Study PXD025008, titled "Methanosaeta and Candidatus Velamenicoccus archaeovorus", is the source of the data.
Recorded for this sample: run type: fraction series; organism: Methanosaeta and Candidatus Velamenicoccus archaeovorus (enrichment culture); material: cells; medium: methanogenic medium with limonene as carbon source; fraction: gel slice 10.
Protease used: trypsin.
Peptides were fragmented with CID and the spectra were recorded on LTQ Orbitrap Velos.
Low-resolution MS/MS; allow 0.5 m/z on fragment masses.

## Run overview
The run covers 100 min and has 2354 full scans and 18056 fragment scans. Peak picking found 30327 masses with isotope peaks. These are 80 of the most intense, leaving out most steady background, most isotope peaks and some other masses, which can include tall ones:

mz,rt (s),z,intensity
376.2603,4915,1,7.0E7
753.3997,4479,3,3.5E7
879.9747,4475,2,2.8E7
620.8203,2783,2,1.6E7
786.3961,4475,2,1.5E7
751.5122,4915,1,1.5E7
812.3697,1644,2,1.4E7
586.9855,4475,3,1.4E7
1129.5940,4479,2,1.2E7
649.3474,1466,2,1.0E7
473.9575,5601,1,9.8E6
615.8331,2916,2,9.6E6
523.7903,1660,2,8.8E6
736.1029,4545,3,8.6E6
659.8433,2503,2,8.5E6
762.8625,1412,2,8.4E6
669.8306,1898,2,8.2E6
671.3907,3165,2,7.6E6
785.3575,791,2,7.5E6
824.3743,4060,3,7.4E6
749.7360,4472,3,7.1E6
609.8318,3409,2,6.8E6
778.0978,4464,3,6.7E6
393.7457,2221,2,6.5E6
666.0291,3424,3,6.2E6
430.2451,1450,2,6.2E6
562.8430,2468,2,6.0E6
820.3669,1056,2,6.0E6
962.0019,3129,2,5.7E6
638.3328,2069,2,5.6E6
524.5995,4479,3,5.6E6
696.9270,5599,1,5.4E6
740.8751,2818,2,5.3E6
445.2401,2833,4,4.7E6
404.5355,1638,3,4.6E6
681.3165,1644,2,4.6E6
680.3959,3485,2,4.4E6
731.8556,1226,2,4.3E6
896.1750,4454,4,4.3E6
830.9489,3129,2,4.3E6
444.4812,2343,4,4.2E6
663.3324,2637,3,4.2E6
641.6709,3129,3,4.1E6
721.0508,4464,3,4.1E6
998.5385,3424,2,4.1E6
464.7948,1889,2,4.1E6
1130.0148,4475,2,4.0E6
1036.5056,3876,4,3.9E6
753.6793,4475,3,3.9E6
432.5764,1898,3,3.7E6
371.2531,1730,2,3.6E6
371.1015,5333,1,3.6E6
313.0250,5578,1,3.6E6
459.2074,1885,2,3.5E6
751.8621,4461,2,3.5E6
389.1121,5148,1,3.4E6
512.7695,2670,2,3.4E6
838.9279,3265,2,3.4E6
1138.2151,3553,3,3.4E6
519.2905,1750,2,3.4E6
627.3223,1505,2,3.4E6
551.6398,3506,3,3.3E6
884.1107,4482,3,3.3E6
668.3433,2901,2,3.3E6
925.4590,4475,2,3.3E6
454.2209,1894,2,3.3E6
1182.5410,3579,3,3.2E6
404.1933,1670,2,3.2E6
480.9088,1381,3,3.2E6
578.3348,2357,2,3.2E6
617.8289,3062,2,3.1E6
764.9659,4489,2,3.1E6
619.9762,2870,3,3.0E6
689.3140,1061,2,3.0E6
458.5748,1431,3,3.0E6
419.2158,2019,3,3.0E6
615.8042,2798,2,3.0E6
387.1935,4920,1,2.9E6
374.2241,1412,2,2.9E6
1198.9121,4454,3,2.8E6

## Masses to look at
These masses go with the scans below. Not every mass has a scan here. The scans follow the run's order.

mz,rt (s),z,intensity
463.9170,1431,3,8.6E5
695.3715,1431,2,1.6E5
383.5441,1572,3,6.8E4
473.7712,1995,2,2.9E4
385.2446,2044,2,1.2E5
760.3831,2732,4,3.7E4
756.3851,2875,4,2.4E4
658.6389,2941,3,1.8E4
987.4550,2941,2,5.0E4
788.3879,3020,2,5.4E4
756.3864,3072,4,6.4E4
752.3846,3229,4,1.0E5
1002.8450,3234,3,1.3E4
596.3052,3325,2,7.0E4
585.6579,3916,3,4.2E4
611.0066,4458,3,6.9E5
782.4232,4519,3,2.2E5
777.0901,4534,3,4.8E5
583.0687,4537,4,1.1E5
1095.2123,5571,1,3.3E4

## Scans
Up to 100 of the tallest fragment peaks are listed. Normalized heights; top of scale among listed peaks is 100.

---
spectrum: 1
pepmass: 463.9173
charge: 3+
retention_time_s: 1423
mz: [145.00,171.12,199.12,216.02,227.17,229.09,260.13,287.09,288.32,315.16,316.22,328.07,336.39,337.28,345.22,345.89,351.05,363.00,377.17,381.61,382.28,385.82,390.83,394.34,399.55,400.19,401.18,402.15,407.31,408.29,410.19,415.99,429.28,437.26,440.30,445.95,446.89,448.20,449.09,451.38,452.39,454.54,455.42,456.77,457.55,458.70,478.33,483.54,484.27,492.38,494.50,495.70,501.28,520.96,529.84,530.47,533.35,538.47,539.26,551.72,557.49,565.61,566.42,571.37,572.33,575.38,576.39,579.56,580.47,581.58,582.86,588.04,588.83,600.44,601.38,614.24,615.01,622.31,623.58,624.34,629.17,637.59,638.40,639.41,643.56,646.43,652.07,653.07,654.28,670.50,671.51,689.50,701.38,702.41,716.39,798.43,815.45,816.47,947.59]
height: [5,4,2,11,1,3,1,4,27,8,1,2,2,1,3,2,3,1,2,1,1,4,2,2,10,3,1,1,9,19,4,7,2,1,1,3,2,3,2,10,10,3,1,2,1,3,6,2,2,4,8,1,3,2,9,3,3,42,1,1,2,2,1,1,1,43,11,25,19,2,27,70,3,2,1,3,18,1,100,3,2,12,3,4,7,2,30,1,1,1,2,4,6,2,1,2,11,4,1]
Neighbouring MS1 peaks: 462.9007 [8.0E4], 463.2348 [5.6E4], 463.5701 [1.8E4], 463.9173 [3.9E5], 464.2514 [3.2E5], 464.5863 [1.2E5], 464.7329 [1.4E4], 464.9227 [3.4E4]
Call: SGAVKEENPAFIK
Assignment confidence: near certain
Annotation: 407.31 is y3 | 478.33 is y4 | 575.38 is y5 | 288.32 is y5++ | 689.50 is y6 | 345.22 is y6++ | 538.47 is y9++ | 588.04 is y10++ | 623.58 is y11++ | 652.07 is y12++ | 145.00 is b2 | 216.02 is b3 | 315.16 is b4 | 701.38 is b7 | 815.45 is b8 | 408.29 is b8++ | 456.77 is b9++ | 492.38 is b10++ | 798.43 is b8-NH3 | 399.55 is b8-H2O++ or b8-NH3++ | 576.39 is y5 M+1 | 702.41 is b7 M+1 | 816.47 is b8 M+1

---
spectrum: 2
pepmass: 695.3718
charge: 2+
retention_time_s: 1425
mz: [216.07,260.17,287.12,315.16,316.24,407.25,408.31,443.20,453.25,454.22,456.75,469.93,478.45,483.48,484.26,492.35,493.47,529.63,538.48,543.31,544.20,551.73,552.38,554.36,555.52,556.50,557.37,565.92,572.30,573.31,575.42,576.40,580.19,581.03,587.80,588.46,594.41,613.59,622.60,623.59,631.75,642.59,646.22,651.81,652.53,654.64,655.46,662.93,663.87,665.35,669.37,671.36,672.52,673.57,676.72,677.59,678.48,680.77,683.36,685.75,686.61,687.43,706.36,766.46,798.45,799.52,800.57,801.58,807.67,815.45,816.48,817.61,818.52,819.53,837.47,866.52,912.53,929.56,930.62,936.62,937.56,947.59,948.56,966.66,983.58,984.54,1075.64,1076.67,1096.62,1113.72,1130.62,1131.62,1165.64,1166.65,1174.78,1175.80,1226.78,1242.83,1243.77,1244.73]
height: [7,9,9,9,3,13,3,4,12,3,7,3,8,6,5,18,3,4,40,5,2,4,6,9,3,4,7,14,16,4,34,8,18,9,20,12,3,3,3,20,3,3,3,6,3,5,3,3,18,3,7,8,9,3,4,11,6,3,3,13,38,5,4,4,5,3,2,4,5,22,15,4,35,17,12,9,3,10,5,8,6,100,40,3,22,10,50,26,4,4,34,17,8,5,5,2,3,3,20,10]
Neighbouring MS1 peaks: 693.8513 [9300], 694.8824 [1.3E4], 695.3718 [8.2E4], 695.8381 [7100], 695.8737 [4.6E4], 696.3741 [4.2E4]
Same neutral mass as scan 1, in a different charge state and at about the same time. Shared peaks include scan 1's b8, b10++, y3, y4, y5, y9++, y10++ and y11++.
Call: SGAVKEENPAFIK
Assignment confidence: near certain
Annotation: 260.17 is y2 | 407.25 is y3 | 478.45 is y4 | 575.42 is y5 | 818.52 is y7 | 947.59 is y8 | 1075.64 is y9 | 538.48 is y9++ | 1174.78 is y10 | 587.80 is y10++ | 623.59 is y11++ | 216.07 is b3 | 315.16 is b4 | 572.30 is b6 | 815.45 is b8 | 912.53 is b9 | 983.58 is b10 | 492.35 is b10++ | 1130.62 is b11 | 565.92 is b11++ | 1243.77 is b12 | 557.37 is y5-H2O | 672.52 is y6-NH3 | 929.56 is y8-H2O | 554.36 is b6-H2O | 683.36 is b7-H2O | 798.45 is b8-NH3 | 686.61 is prec-H2O++ | 408.31 is y3 M+1 | 555.52 is b6-H2O M+1 | 573.31 is b6 M+1 | 576.40 is y5 M+1 | 673.57 is y6-NH3 M+1 | 799.52 is b8-NH3 M+1 | 816.48 is b8 M+1 | 819.53 is y7 M+1 | 948.56 is y8 M+1 | 984.54 is b10 M+1 | 1076.67 is y9 M+1 | 1131.62 is b11 M+1 | 1175.80 is y10 M+1 | 1244.73 is b12 M+1

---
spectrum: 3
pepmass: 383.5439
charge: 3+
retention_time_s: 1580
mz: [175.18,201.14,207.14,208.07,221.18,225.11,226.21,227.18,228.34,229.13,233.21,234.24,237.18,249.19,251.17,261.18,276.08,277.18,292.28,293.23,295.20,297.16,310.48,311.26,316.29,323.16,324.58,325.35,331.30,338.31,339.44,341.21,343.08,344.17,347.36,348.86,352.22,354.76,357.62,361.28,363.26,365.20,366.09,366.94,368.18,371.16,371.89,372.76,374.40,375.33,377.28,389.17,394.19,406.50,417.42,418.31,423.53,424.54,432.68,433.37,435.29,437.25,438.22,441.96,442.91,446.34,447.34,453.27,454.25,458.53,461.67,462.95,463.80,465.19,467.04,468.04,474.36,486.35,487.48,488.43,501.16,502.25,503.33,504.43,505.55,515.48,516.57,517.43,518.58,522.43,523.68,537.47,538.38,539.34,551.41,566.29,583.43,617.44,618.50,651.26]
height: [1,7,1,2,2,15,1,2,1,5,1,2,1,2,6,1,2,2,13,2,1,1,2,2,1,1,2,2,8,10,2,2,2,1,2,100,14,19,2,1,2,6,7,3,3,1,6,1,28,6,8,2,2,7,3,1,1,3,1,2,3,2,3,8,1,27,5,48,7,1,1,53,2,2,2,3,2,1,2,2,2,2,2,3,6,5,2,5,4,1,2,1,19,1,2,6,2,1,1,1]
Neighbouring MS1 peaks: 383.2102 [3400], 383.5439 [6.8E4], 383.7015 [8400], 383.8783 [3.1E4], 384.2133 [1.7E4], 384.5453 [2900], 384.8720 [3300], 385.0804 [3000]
Call: SHIDIHGLTR
Assignment confidence: near certain
Annotation: 446.34 is y4 | 583.43 is y5 | 292.28 is y5++ | 348.86 is y6++ | 462.95 is y8++ | 354.76 is y9+++ | 225.11 is b2 | 338.31 is b3 | 453.27 is b4 | 566.29 is b5 | 352.22 is b6++ | 435.29 is b4-H2O | 538.38 is a5 | 447.34 is y4 M+1 | 454.25 is b4 M+1

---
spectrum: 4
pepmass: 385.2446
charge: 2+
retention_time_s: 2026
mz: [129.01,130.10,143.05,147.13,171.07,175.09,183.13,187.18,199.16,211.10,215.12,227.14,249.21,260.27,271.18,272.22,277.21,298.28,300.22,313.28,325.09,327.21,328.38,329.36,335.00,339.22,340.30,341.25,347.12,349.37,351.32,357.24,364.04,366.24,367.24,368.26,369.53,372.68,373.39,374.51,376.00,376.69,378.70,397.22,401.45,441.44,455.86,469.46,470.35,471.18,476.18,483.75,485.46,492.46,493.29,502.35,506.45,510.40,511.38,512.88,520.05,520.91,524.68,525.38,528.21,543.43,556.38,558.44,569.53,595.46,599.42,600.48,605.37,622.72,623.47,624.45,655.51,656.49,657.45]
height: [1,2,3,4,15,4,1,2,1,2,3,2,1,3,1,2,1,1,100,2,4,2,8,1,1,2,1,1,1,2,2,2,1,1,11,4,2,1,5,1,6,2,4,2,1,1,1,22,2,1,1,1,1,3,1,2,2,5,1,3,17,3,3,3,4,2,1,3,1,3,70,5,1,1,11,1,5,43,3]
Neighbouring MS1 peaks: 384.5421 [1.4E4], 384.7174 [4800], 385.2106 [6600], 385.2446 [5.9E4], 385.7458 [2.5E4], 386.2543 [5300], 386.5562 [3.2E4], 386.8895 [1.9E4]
Call: LGPELIK
Assignment confidence: near certain
Annotation: 147.13 is y1 | 260.27 is y2 | 373.39 is y3 | 599.42 is y5 | 300.22 is y5++ | 656.49 is y6 | 171.07 is b2 | 397.22 is b4 | 510.40 is b5 | 623.47 is b6 | 492.46 is b5-H2O | 595.46 is a6 | 374.51 is y3 M+1 | 493.29 is b5-H2O M+1 | 511.38 is b5 M+1 | 600.48 is y5 M+1 | 624.45 is b6 M+1 | 657.45 is y6 M+1

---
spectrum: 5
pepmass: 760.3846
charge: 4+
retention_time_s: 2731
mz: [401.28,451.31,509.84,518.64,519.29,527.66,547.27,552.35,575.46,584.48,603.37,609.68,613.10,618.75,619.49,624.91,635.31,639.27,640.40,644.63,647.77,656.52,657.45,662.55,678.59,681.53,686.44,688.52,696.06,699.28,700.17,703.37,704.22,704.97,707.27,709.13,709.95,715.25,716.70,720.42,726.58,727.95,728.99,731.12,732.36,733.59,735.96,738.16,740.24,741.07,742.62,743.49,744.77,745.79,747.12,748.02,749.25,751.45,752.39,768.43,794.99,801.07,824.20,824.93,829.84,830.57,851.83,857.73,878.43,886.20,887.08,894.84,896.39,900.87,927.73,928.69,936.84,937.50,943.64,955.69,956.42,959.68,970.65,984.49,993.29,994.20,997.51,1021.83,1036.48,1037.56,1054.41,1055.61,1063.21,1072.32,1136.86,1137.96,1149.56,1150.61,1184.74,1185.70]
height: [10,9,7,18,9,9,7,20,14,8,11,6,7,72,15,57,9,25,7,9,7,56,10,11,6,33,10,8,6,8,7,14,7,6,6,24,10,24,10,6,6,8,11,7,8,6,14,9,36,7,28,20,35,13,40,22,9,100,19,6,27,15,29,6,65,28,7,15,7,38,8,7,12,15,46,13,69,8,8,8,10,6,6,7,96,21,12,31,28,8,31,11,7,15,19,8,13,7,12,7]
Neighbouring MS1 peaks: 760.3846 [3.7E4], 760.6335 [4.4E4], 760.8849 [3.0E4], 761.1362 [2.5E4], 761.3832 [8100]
Call: RLQEQLSESIKPTM[Oxidation]ITIGTEQSTEM[Oxidation]R
Assignment confidence: near certain
Annotation: 451.31 is y3 | 552.35 is y4 | 639.27 is y5 | 896.39 is y7 | 997.51 is y8 | 1054.41 is y9 | 768.43 is b6 | 1184.74 is b10 | 886.20 is b15++ | 936.84 is b16++ | 624.91 is b16+++ | 993.29 is b17++ | 1021.83 is b18++ | 681.53 is b18+++ | 1072.32 is b19++ | 1136.86 is b20++ | 878.43 is y7-H2O | 1036.48 is y9-H2O | 1149.56 is y10-H2O | 751.45 is b6-NH3 | 747.12 is b13-H2O++ | 829.84 is b14++ or b22+++ | 927.73 is y16++ or b16-H2O++ | 640.40 is y5 M+1 | 752.39 is b6-NH3 M+1 | 1037.56 is y9-H2O M+1 | 1150.61 is y10-H2O M+1 | 1185.70 is b10 M+1

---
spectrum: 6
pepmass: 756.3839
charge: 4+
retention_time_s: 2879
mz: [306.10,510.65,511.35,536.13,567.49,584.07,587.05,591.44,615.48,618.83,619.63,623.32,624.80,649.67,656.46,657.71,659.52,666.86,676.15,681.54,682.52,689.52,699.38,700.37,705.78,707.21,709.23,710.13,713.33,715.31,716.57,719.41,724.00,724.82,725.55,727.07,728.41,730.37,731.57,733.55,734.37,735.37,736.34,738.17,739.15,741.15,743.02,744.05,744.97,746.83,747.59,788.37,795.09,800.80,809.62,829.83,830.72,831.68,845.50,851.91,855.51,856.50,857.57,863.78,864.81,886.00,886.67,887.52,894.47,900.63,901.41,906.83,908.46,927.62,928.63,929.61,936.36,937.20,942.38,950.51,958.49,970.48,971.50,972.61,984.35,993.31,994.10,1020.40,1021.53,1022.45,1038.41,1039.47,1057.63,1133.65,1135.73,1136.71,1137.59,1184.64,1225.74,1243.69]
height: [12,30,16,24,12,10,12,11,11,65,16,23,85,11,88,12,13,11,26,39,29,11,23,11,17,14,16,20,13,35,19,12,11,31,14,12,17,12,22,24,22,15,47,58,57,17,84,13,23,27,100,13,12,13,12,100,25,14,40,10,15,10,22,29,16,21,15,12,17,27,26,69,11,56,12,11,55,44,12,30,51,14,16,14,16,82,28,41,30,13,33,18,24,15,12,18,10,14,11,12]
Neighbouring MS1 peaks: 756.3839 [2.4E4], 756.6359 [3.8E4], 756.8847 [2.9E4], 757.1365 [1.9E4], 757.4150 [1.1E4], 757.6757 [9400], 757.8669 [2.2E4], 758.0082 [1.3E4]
Relative to scan 5, this peptide measures about 16.00 Da lighter. Recurring here: that scan's b15++, b16++, b16+++, b17++, b18+++ and b20++. Moved by the same mass: that scan's y4 to 536.13, y5 to 623.32, y9 to 1038.41.
Call: RLQEQLSESIKPTM[Oxidation]ITIGTEQSTEMR
Assignment confidence: near certain
Annotation: 306.10 is y2 | 536.13 is y4 | 623.32 is y5 | 1038.41 is y9 | 1020.40 is y18++ | 855.51 is b7 | 886.00 is b15++ | 936.36 is b16++ | 624.80 is b16+++ | 993.31 is b17++ | 681.54 is b18+++ | 715.31 is b19+++ | 1136.71 is b20++ | 906.83 is b24+++ | 927.62 is b16-H2O++ | 829.83 is b14++ or b22+++ | 1184.64 is b10 or y21++ | 856.50 is b7 M+1 | 1039.47 is y9 M+1

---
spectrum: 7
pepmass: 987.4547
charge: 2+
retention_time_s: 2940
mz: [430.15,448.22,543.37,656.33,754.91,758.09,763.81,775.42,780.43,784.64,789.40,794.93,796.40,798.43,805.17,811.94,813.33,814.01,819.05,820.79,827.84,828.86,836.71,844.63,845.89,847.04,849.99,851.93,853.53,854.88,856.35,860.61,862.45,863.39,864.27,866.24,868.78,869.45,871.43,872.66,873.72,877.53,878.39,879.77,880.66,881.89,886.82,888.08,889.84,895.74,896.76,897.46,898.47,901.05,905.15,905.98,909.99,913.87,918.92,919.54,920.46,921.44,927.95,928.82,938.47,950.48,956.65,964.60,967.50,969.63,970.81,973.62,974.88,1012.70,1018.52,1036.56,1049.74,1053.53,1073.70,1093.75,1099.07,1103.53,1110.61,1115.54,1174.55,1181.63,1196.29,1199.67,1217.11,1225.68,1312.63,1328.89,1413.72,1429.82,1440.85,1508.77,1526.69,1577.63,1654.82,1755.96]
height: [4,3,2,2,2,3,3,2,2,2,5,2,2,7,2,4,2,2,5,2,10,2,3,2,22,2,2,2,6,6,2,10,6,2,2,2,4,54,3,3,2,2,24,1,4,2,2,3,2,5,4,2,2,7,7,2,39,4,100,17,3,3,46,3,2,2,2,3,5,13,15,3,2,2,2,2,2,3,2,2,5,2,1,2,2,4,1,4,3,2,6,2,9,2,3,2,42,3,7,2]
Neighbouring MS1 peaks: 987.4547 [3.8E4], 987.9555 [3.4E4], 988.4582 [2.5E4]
Call: DVSENTEYDKMTIQTVT
Assignment confidence: near certain
Annotation: 448.22 is y4 | 1199.67 is y10 | 1328.89 is y11 | 880.66 is y15++ | 938.47 is b8 | 1053.53 is b9 | 1312.63 is b11 | 1413.72 is b12 | 1526.69 is b13 | 1755.96 is b15 | 878.39 is b15++ | 927.95 is b16++ | 543.37 is y5-H2O | 1508.77 is b13-H2O | 869.45 is b15-H2O++ | 827.84 is b14++ or y14-H2O++

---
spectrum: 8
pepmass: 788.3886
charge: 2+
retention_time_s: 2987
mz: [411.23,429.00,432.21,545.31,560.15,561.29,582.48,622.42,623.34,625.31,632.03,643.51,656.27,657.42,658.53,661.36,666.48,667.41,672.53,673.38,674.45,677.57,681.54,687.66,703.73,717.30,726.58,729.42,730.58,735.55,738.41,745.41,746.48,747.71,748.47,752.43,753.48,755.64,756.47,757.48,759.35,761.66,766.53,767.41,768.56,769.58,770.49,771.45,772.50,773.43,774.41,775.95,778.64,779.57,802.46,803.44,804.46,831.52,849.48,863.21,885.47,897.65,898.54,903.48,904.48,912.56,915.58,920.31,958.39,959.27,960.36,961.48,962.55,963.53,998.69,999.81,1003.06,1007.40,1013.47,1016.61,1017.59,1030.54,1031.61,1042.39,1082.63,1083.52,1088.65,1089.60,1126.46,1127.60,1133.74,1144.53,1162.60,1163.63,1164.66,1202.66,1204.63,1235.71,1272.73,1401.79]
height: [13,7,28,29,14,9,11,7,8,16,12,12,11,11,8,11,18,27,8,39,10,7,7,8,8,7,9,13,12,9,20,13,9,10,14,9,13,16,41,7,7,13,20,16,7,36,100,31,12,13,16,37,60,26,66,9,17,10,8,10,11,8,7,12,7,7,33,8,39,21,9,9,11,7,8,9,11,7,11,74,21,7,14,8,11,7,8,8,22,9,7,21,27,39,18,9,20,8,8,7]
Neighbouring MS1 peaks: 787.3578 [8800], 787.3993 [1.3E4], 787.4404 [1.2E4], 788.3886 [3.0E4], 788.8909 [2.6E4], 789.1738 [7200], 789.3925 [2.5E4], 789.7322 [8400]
Call: ELEGMTLEQIQER
Assignment confidence: near certain
Annotation: 432.21 is y3 | 545.31 is y4 | 673.38 is y5 | 802.46 is y6 | 915.58 is y7 | 1016.61 is y8 | 1204.63 is y10 | 667.41 is y11++ | 560.15 is b5 | 661.36 is b6 | 774.41 is b7 | 903.48 is b8 | 1031.61 is b9 | 1144.53 is b10 | 1272.73 is b11 | 1401.79 is b12 | 998.69 is y8-H2O | 411.23 is b4-H2O | 756.47 is b7-H2O | 885.47 is b8-H2O | 1013.47 is b9-H2O | 674.45 is y5 M+1 | 757.48 is b7-H2O M+1 | 803.44 is y6 M+1 | 904.48 is b8 M+1 | 1017.59 is y8 M+1

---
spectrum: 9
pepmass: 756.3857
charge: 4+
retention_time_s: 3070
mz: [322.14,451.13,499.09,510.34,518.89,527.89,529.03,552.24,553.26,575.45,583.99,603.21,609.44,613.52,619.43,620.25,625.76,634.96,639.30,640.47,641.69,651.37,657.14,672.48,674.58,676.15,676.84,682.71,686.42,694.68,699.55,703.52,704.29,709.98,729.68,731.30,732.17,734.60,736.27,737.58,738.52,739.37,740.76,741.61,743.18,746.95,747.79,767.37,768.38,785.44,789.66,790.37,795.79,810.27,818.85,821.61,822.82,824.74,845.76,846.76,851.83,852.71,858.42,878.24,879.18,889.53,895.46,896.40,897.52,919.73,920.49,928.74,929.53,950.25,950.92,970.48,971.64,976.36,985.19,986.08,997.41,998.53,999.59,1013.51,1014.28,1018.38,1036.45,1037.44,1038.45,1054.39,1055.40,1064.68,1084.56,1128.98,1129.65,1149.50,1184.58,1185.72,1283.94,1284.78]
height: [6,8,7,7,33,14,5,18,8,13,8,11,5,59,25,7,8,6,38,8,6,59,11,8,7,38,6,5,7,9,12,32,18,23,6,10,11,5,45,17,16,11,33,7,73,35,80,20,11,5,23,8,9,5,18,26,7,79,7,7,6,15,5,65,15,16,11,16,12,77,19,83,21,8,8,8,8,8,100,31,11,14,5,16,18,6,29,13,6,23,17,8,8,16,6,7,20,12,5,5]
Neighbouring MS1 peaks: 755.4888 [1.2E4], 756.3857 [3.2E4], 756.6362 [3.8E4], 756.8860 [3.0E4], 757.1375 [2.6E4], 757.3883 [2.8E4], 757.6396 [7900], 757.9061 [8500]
Against scan 5, the neutral mass is about 16.00 Da lighter. The peaks in common include scan 5's y3, y4, y5, y7, y8 and y9. Shifted by that mass, divided by the ion's charge: that scan's b15++ to 878.24, b16++ to 928.74, b17++ to 985.19, b18++ to 1013.51, b18+++ to 676.15.
Call: RLQEQLSESIKPTMITIGTEQSTEM[Oxidation]R
Assignment confidence: near certain
Annotation: 322.14 is y2 | 451.13 is y3 | 552.24 is y4 | 639.30 is y5 | 767.37 is y6 | 896.40 is y7 | 997.41 is y8 | 1054.39 is y9 | 634.96 is y11++ | 1084.56 is y19++ | 821.61 is b14++ | 878.24 is b15++ | 928.74 is b16++ | 985.19 is b17++ | 1013.51 is b18++ | 676.15 is b18+++ | 709.98 is b19+++ | 1128.98 is b20++ | 795.79 is b21+++ | 824.74 is b22+++ | 1036.45 is y9-H2O | 1149.50 is y10-H2O | 510.34 is b4-NH3 | 657.14 is b11++ or b17+++ | 919.73 is y16++ or b16-H2O++ | 1184.58 is b10 or y21++ | 553.26 is y4 M+1 | 640.47 is y5 M+1 | 1037.44 is y9-H2O M+1 | 1055.40 is y9 M+1

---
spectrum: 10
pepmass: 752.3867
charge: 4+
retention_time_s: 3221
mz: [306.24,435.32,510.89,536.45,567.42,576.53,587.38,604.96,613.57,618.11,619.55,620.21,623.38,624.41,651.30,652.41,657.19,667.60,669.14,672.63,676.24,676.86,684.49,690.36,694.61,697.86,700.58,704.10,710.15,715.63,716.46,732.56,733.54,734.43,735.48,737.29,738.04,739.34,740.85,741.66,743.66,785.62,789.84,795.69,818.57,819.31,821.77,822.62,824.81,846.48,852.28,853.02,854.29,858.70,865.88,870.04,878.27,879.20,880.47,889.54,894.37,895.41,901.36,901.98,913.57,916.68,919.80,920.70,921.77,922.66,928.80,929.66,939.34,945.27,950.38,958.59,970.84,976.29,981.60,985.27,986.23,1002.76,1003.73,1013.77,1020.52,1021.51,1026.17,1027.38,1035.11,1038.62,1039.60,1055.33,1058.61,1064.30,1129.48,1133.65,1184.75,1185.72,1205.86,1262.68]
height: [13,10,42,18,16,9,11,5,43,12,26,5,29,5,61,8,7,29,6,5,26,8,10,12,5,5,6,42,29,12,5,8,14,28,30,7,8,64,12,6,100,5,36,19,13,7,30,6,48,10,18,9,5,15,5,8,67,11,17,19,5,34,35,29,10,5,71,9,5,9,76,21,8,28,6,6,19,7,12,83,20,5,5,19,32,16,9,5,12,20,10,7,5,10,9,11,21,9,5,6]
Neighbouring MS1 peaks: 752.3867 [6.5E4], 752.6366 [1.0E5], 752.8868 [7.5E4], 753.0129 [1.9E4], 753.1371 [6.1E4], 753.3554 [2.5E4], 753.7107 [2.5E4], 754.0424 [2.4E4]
Relative to scan 6, the neutral mass is about 15.99 Da lighter. The peaks in common include scan 6's y2, y5 and y9. Moved by the same mass, divided by the ion's charge: that scan's b15++ to 878.27, b16++ to 928.80, b16+++ to 619.55, b17++ to 985.27, b24+++ to 901.36.
Call: RLQEQLSESIKPTMITIGTEQSTEMR
Assignment confidence: near certain
Annotation: 306.24 is y2 | 435.32 is y3 | 623.38 is y5 | 880.47 is y7 | 981.60 is y8 | 1038.62 is y9 | 1184.75 is b10 | 878.27 is b15++ | 928.80 is b16++ | 619.55 is b16+++ | 985.27 is b17++ | 1013.77 is b18++ | 1064.30 is b19++ | 795.69 is b21+++ | 824.81 is b22+++ | 901.36 is b24+++ | 536.45 is b9++ or y4 | 624.41 is y5 M+1 | 1039.60 is y9 M+1 | 1185.72 is b10 M+1

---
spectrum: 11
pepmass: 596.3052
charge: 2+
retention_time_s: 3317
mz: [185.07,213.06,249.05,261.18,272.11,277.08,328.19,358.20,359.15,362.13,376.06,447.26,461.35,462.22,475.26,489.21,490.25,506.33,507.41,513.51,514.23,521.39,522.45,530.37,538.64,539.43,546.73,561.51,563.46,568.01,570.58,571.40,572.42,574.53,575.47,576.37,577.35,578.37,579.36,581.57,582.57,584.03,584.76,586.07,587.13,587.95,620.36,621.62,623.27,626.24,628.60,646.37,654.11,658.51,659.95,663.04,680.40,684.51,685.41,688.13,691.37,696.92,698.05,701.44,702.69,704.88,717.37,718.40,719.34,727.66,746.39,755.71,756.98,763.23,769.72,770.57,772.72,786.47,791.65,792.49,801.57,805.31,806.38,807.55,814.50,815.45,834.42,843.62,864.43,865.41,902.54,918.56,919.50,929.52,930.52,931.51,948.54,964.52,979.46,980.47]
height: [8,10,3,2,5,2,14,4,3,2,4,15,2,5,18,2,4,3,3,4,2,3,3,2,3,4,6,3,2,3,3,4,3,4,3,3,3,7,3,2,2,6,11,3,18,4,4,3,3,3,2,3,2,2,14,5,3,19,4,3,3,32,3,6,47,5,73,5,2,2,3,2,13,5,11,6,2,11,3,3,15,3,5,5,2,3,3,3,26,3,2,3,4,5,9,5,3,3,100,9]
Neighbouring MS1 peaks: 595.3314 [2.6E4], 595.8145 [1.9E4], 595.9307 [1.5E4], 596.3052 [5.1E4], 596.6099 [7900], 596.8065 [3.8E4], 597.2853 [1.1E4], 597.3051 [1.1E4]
Call: unidentified

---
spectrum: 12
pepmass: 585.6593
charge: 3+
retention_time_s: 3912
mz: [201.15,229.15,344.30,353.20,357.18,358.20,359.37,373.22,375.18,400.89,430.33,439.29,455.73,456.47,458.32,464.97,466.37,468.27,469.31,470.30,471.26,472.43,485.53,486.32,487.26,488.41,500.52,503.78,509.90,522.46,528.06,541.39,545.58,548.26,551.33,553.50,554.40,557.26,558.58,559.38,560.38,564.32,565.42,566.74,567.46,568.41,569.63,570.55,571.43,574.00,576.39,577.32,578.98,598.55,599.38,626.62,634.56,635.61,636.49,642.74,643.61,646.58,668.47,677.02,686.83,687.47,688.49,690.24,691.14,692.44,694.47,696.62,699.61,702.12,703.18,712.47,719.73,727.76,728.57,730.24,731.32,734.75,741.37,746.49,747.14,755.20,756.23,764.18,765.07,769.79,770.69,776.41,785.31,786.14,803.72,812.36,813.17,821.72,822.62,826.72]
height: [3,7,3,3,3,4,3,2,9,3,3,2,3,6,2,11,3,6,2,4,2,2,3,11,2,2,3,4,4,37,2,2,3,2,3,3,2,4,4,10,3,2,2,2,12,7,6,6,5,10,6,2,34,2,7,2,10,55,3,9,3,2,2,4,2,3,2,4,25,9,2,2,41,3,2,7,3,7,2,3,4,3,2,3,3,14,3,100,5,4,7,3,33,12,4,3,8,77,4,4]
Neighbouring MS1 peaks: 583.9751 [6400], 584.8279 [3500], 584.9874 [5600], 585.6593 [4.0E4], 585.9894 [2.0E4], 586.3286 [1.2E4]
Call: IDEQIIDQLKEAALR
Assignment confidence: near certain
Annotation: 430.33 is y4 | 559.38 is y5 | 687.47 is y6 | 464.97 is y8++ | 522.46 is y9++ | 578.98 is y10++ | 635.61 is y11++ | 699.61 is y12++ | 764.18 is y13++ | 821.72 is y14++ | 229.15 is b2 | 358.20 is b3 | 486.32 is b4 | 599.38 is b5 | 712.47 is b6 | 755.20 is y13-H2O++ | 487.26 is b4 M+1 | 560.38 is y5 M+1 | 688.49 is y6 M+1

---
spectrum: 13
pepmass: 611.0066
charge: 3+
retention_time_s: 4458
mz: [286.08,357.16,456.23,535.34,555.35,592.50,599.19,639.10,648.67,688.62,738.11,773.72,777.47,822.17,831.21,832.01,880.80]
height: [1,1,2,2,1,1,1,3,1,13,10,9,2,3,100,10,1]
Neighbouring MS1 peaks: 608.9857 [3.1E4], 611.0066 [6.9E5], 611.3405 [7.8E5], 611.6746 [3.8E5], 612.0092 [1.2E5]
Call: AVDAVVEELKELSTSIK
Assignment confidence: near certain
Annotation: 535.34 is y5 | 777.47 is y7 | 639.10 is y11++ | 688.62 is y12++ | 738.11 is y13++ | 773.72 is y14++ | 831.21 is y15++ | 357.16 is b4 | 456.23 is b5 | 555.35 is b6 | 822.17 is y15-H2O++

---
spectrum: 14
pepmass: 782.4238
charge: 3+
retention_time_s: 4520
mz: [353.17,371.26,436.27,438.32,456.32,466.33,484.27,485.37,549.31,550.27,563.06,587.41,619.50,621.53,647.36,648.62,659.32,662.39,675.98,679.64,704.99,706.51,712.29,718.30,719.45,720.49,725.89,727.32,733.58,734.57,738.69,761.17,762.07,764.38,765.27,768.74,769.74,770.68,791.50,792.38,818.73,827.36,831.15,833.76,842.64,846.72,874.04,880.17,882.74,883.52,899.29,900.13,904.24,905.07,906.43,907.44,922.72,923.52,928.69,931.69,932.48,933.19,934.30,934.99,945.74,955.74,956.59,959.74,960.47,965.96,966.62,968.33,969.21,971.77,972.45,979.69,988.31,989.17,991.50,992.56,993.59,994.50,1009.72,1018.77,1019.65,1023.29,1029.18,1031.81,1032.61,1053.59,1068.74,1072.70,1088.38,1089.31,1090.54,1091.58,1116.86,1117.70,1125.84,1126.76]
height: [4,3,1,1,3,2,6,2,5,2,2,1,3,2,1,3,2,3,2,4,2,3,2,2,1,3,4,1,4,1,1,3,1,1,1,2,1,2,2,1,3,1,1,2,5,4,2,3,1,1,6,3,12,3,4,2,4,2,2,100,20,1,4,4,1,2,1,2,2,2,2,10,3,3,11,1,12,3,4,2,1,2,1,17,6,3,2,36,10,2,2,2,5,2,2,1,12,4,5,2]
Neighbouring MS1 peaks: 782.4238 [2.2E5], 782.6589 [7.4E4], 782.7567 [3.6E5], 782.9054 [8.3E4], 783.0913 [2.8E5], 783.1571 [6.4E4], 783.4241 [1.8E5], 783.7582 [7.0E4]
Call: IGISLPENLLNKFDEIIM[Oxidation]NR
Assignment confidence: near certain
Annotation: 549.31 is y4 | 662.39 is y5 | 791.50 is y6 | 906.43 is y7 | 931.69 is y15++ | 988.31 is y16++ | 1031.81 is y17++ | 1116.86 is y19++ | 371.26 is b4 | 484.27 is b5 | 353.17 is b4-H2O | 466.33 is b5-H2O | 485.37 is b5 M+1 | 550.27 is y4 M+1 | 792.38 is y6 M+1 | 907.44 is y7 M+1

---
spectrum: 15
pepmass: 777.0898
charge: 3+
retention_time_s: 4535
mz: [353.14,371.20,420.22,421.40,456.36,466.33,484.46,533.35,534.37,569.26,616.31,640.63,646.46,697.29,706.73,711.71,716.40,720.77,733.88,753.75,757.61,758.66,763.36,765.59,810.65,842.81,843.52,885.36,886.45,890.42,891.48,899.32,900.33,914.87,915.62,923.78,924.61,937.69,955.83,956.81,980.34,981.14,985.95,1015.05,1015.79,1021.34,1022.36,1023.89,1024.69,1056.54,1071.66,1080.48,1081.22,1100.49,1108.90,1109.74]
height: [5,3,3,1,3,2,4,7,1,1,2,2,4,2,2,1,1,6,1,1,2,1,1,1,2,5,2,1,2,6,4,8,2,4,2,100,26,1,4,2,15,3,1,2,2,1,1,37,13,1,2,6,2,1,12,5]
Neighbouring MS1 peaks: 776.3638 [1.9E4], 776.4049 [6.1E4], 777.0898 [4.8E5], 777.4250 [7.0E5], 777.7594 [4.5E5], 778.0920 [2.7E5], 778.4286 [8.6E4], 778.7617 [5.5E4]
Compared with scan 14, the neutral mass is about 16.00 Da lighter. The peaks in common include that scan's b4 and b5. Moved by the same mass, divided by the ion's charge: scan 14's y4 to 533.35, y5 to 646.46, y7 to 890.42, y15++ to 923.78, y16++ to 980.34.
Call: IGISLPENLLNKFDEIIMNR
Assignment confidence: near certain
Annotation: 420.22 is y3 | 533.35 is y4 | 646.46 is y5 | 890.42 is y7 | 923.78 is y15++ | 980.34 is y16++ | 1023.89 is y17++ | 1108.90 is y19++ | 371.20 is b4 | 484.46 is b5 | 842.81 is b15++ | 899.32 is b16++ | 955.83 is b17++ | 456.36 is a5 | 534.37 is y4 M+1 | 891.48 is y7 M+1

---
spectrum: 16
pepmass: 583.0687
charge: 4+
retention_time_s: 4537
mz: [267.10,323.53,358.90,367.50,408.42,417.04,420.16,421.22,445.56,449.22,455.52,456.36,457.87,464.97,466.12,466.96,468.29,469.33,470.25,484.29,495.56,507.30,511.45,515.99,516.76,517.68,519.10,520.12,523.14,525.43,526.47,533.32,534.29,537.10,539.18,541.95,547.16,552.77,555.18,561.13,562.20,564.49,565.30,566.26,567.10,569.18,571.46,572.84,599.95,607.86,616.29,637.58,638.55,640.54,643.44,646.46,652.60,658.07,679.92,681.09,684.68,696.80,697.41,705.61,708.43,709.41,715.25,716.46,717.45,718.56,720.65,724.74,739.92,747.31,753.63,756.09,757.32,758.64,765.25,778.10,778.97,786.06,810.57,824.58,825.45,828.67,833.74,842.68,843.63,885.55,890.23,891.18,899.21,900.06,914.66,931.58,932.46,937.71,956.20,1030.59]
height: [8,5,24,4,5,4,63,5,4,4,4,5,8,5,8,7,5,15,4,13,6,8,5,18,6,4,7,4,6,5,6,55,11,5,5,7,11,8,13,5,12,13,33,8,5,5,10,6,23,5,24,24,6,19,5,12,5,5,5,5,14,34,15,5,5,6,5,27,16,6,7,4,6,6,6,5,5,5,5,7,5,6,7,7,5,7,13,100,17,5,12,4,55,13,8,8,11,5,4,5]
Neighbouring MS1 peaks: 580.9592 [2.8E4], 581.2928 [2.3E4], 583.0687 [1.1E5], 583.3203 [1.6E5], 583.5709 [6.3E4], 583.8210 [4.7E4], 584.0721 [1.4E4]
The same neutral mass as scan 15, at another charge and at about the same time. Recurring here: scan 15's b5, b15++, b16++, y3, y4 and y5.
Call: IGISLPENLLNKFDEIIMNR
Assignment confidence: near certain
Annotation: 420.16 is y3 | 533.32 is y4 | 646.46 is y5 | 640.54 is y10++ | 696.80 is y11++ | 616.29 is y15+++ | 484.29 is b5 | 842.68 is b15++ | 899.21 is b16++ | 890.23 is y7 or b16-H2O++ | 421.22 is y3 M+1 | 534.29 is y4 M+1

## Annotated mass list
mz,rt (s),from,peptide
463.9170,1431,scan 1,SGAVKEENPAFIK
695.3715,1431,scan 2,SGAVKEENPAFIK
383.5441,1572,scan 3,SHIDIHGLTR
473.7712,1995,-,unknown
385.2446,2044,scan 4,LGPELIK
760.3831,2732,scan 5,RLQEQLSESIKPTM[Oxidation]ITIGTEQSTEM[Oxidation]R
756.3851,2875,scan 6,RLQEQLSESIKPTM[Oxidation]ITIGTEQSTEMR
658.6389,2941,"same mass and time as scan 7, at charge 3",DVSENTEYDKMTIQTVT
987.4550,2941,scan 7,DVSENTEYDKMTIQTVT
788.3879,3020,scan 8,ELEGMTLEQIQER
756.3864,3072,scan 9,RLQEQLSESIKPTMITIGTEQSTEM[Oxidation]R
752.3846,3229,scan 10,RLQEQLSESIKPTMITIGTEQSTEMR
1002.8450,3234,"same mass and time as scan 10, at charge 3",RLQEQLSESIKPTMITIGTEQSTEMR
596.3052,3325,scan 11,unknown
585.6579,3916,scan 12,IDEQIIDQLKEAALR
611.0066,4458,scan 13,AVDAVVEELKELSTSIK
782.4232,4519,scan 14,IGISLPENLLNKFDEIIM[Oxidation]NR
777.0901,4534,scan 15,IGISLPENLLNKFDEIIMNR
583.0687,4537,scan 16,IGISLPENLLNKFDEIIMNR
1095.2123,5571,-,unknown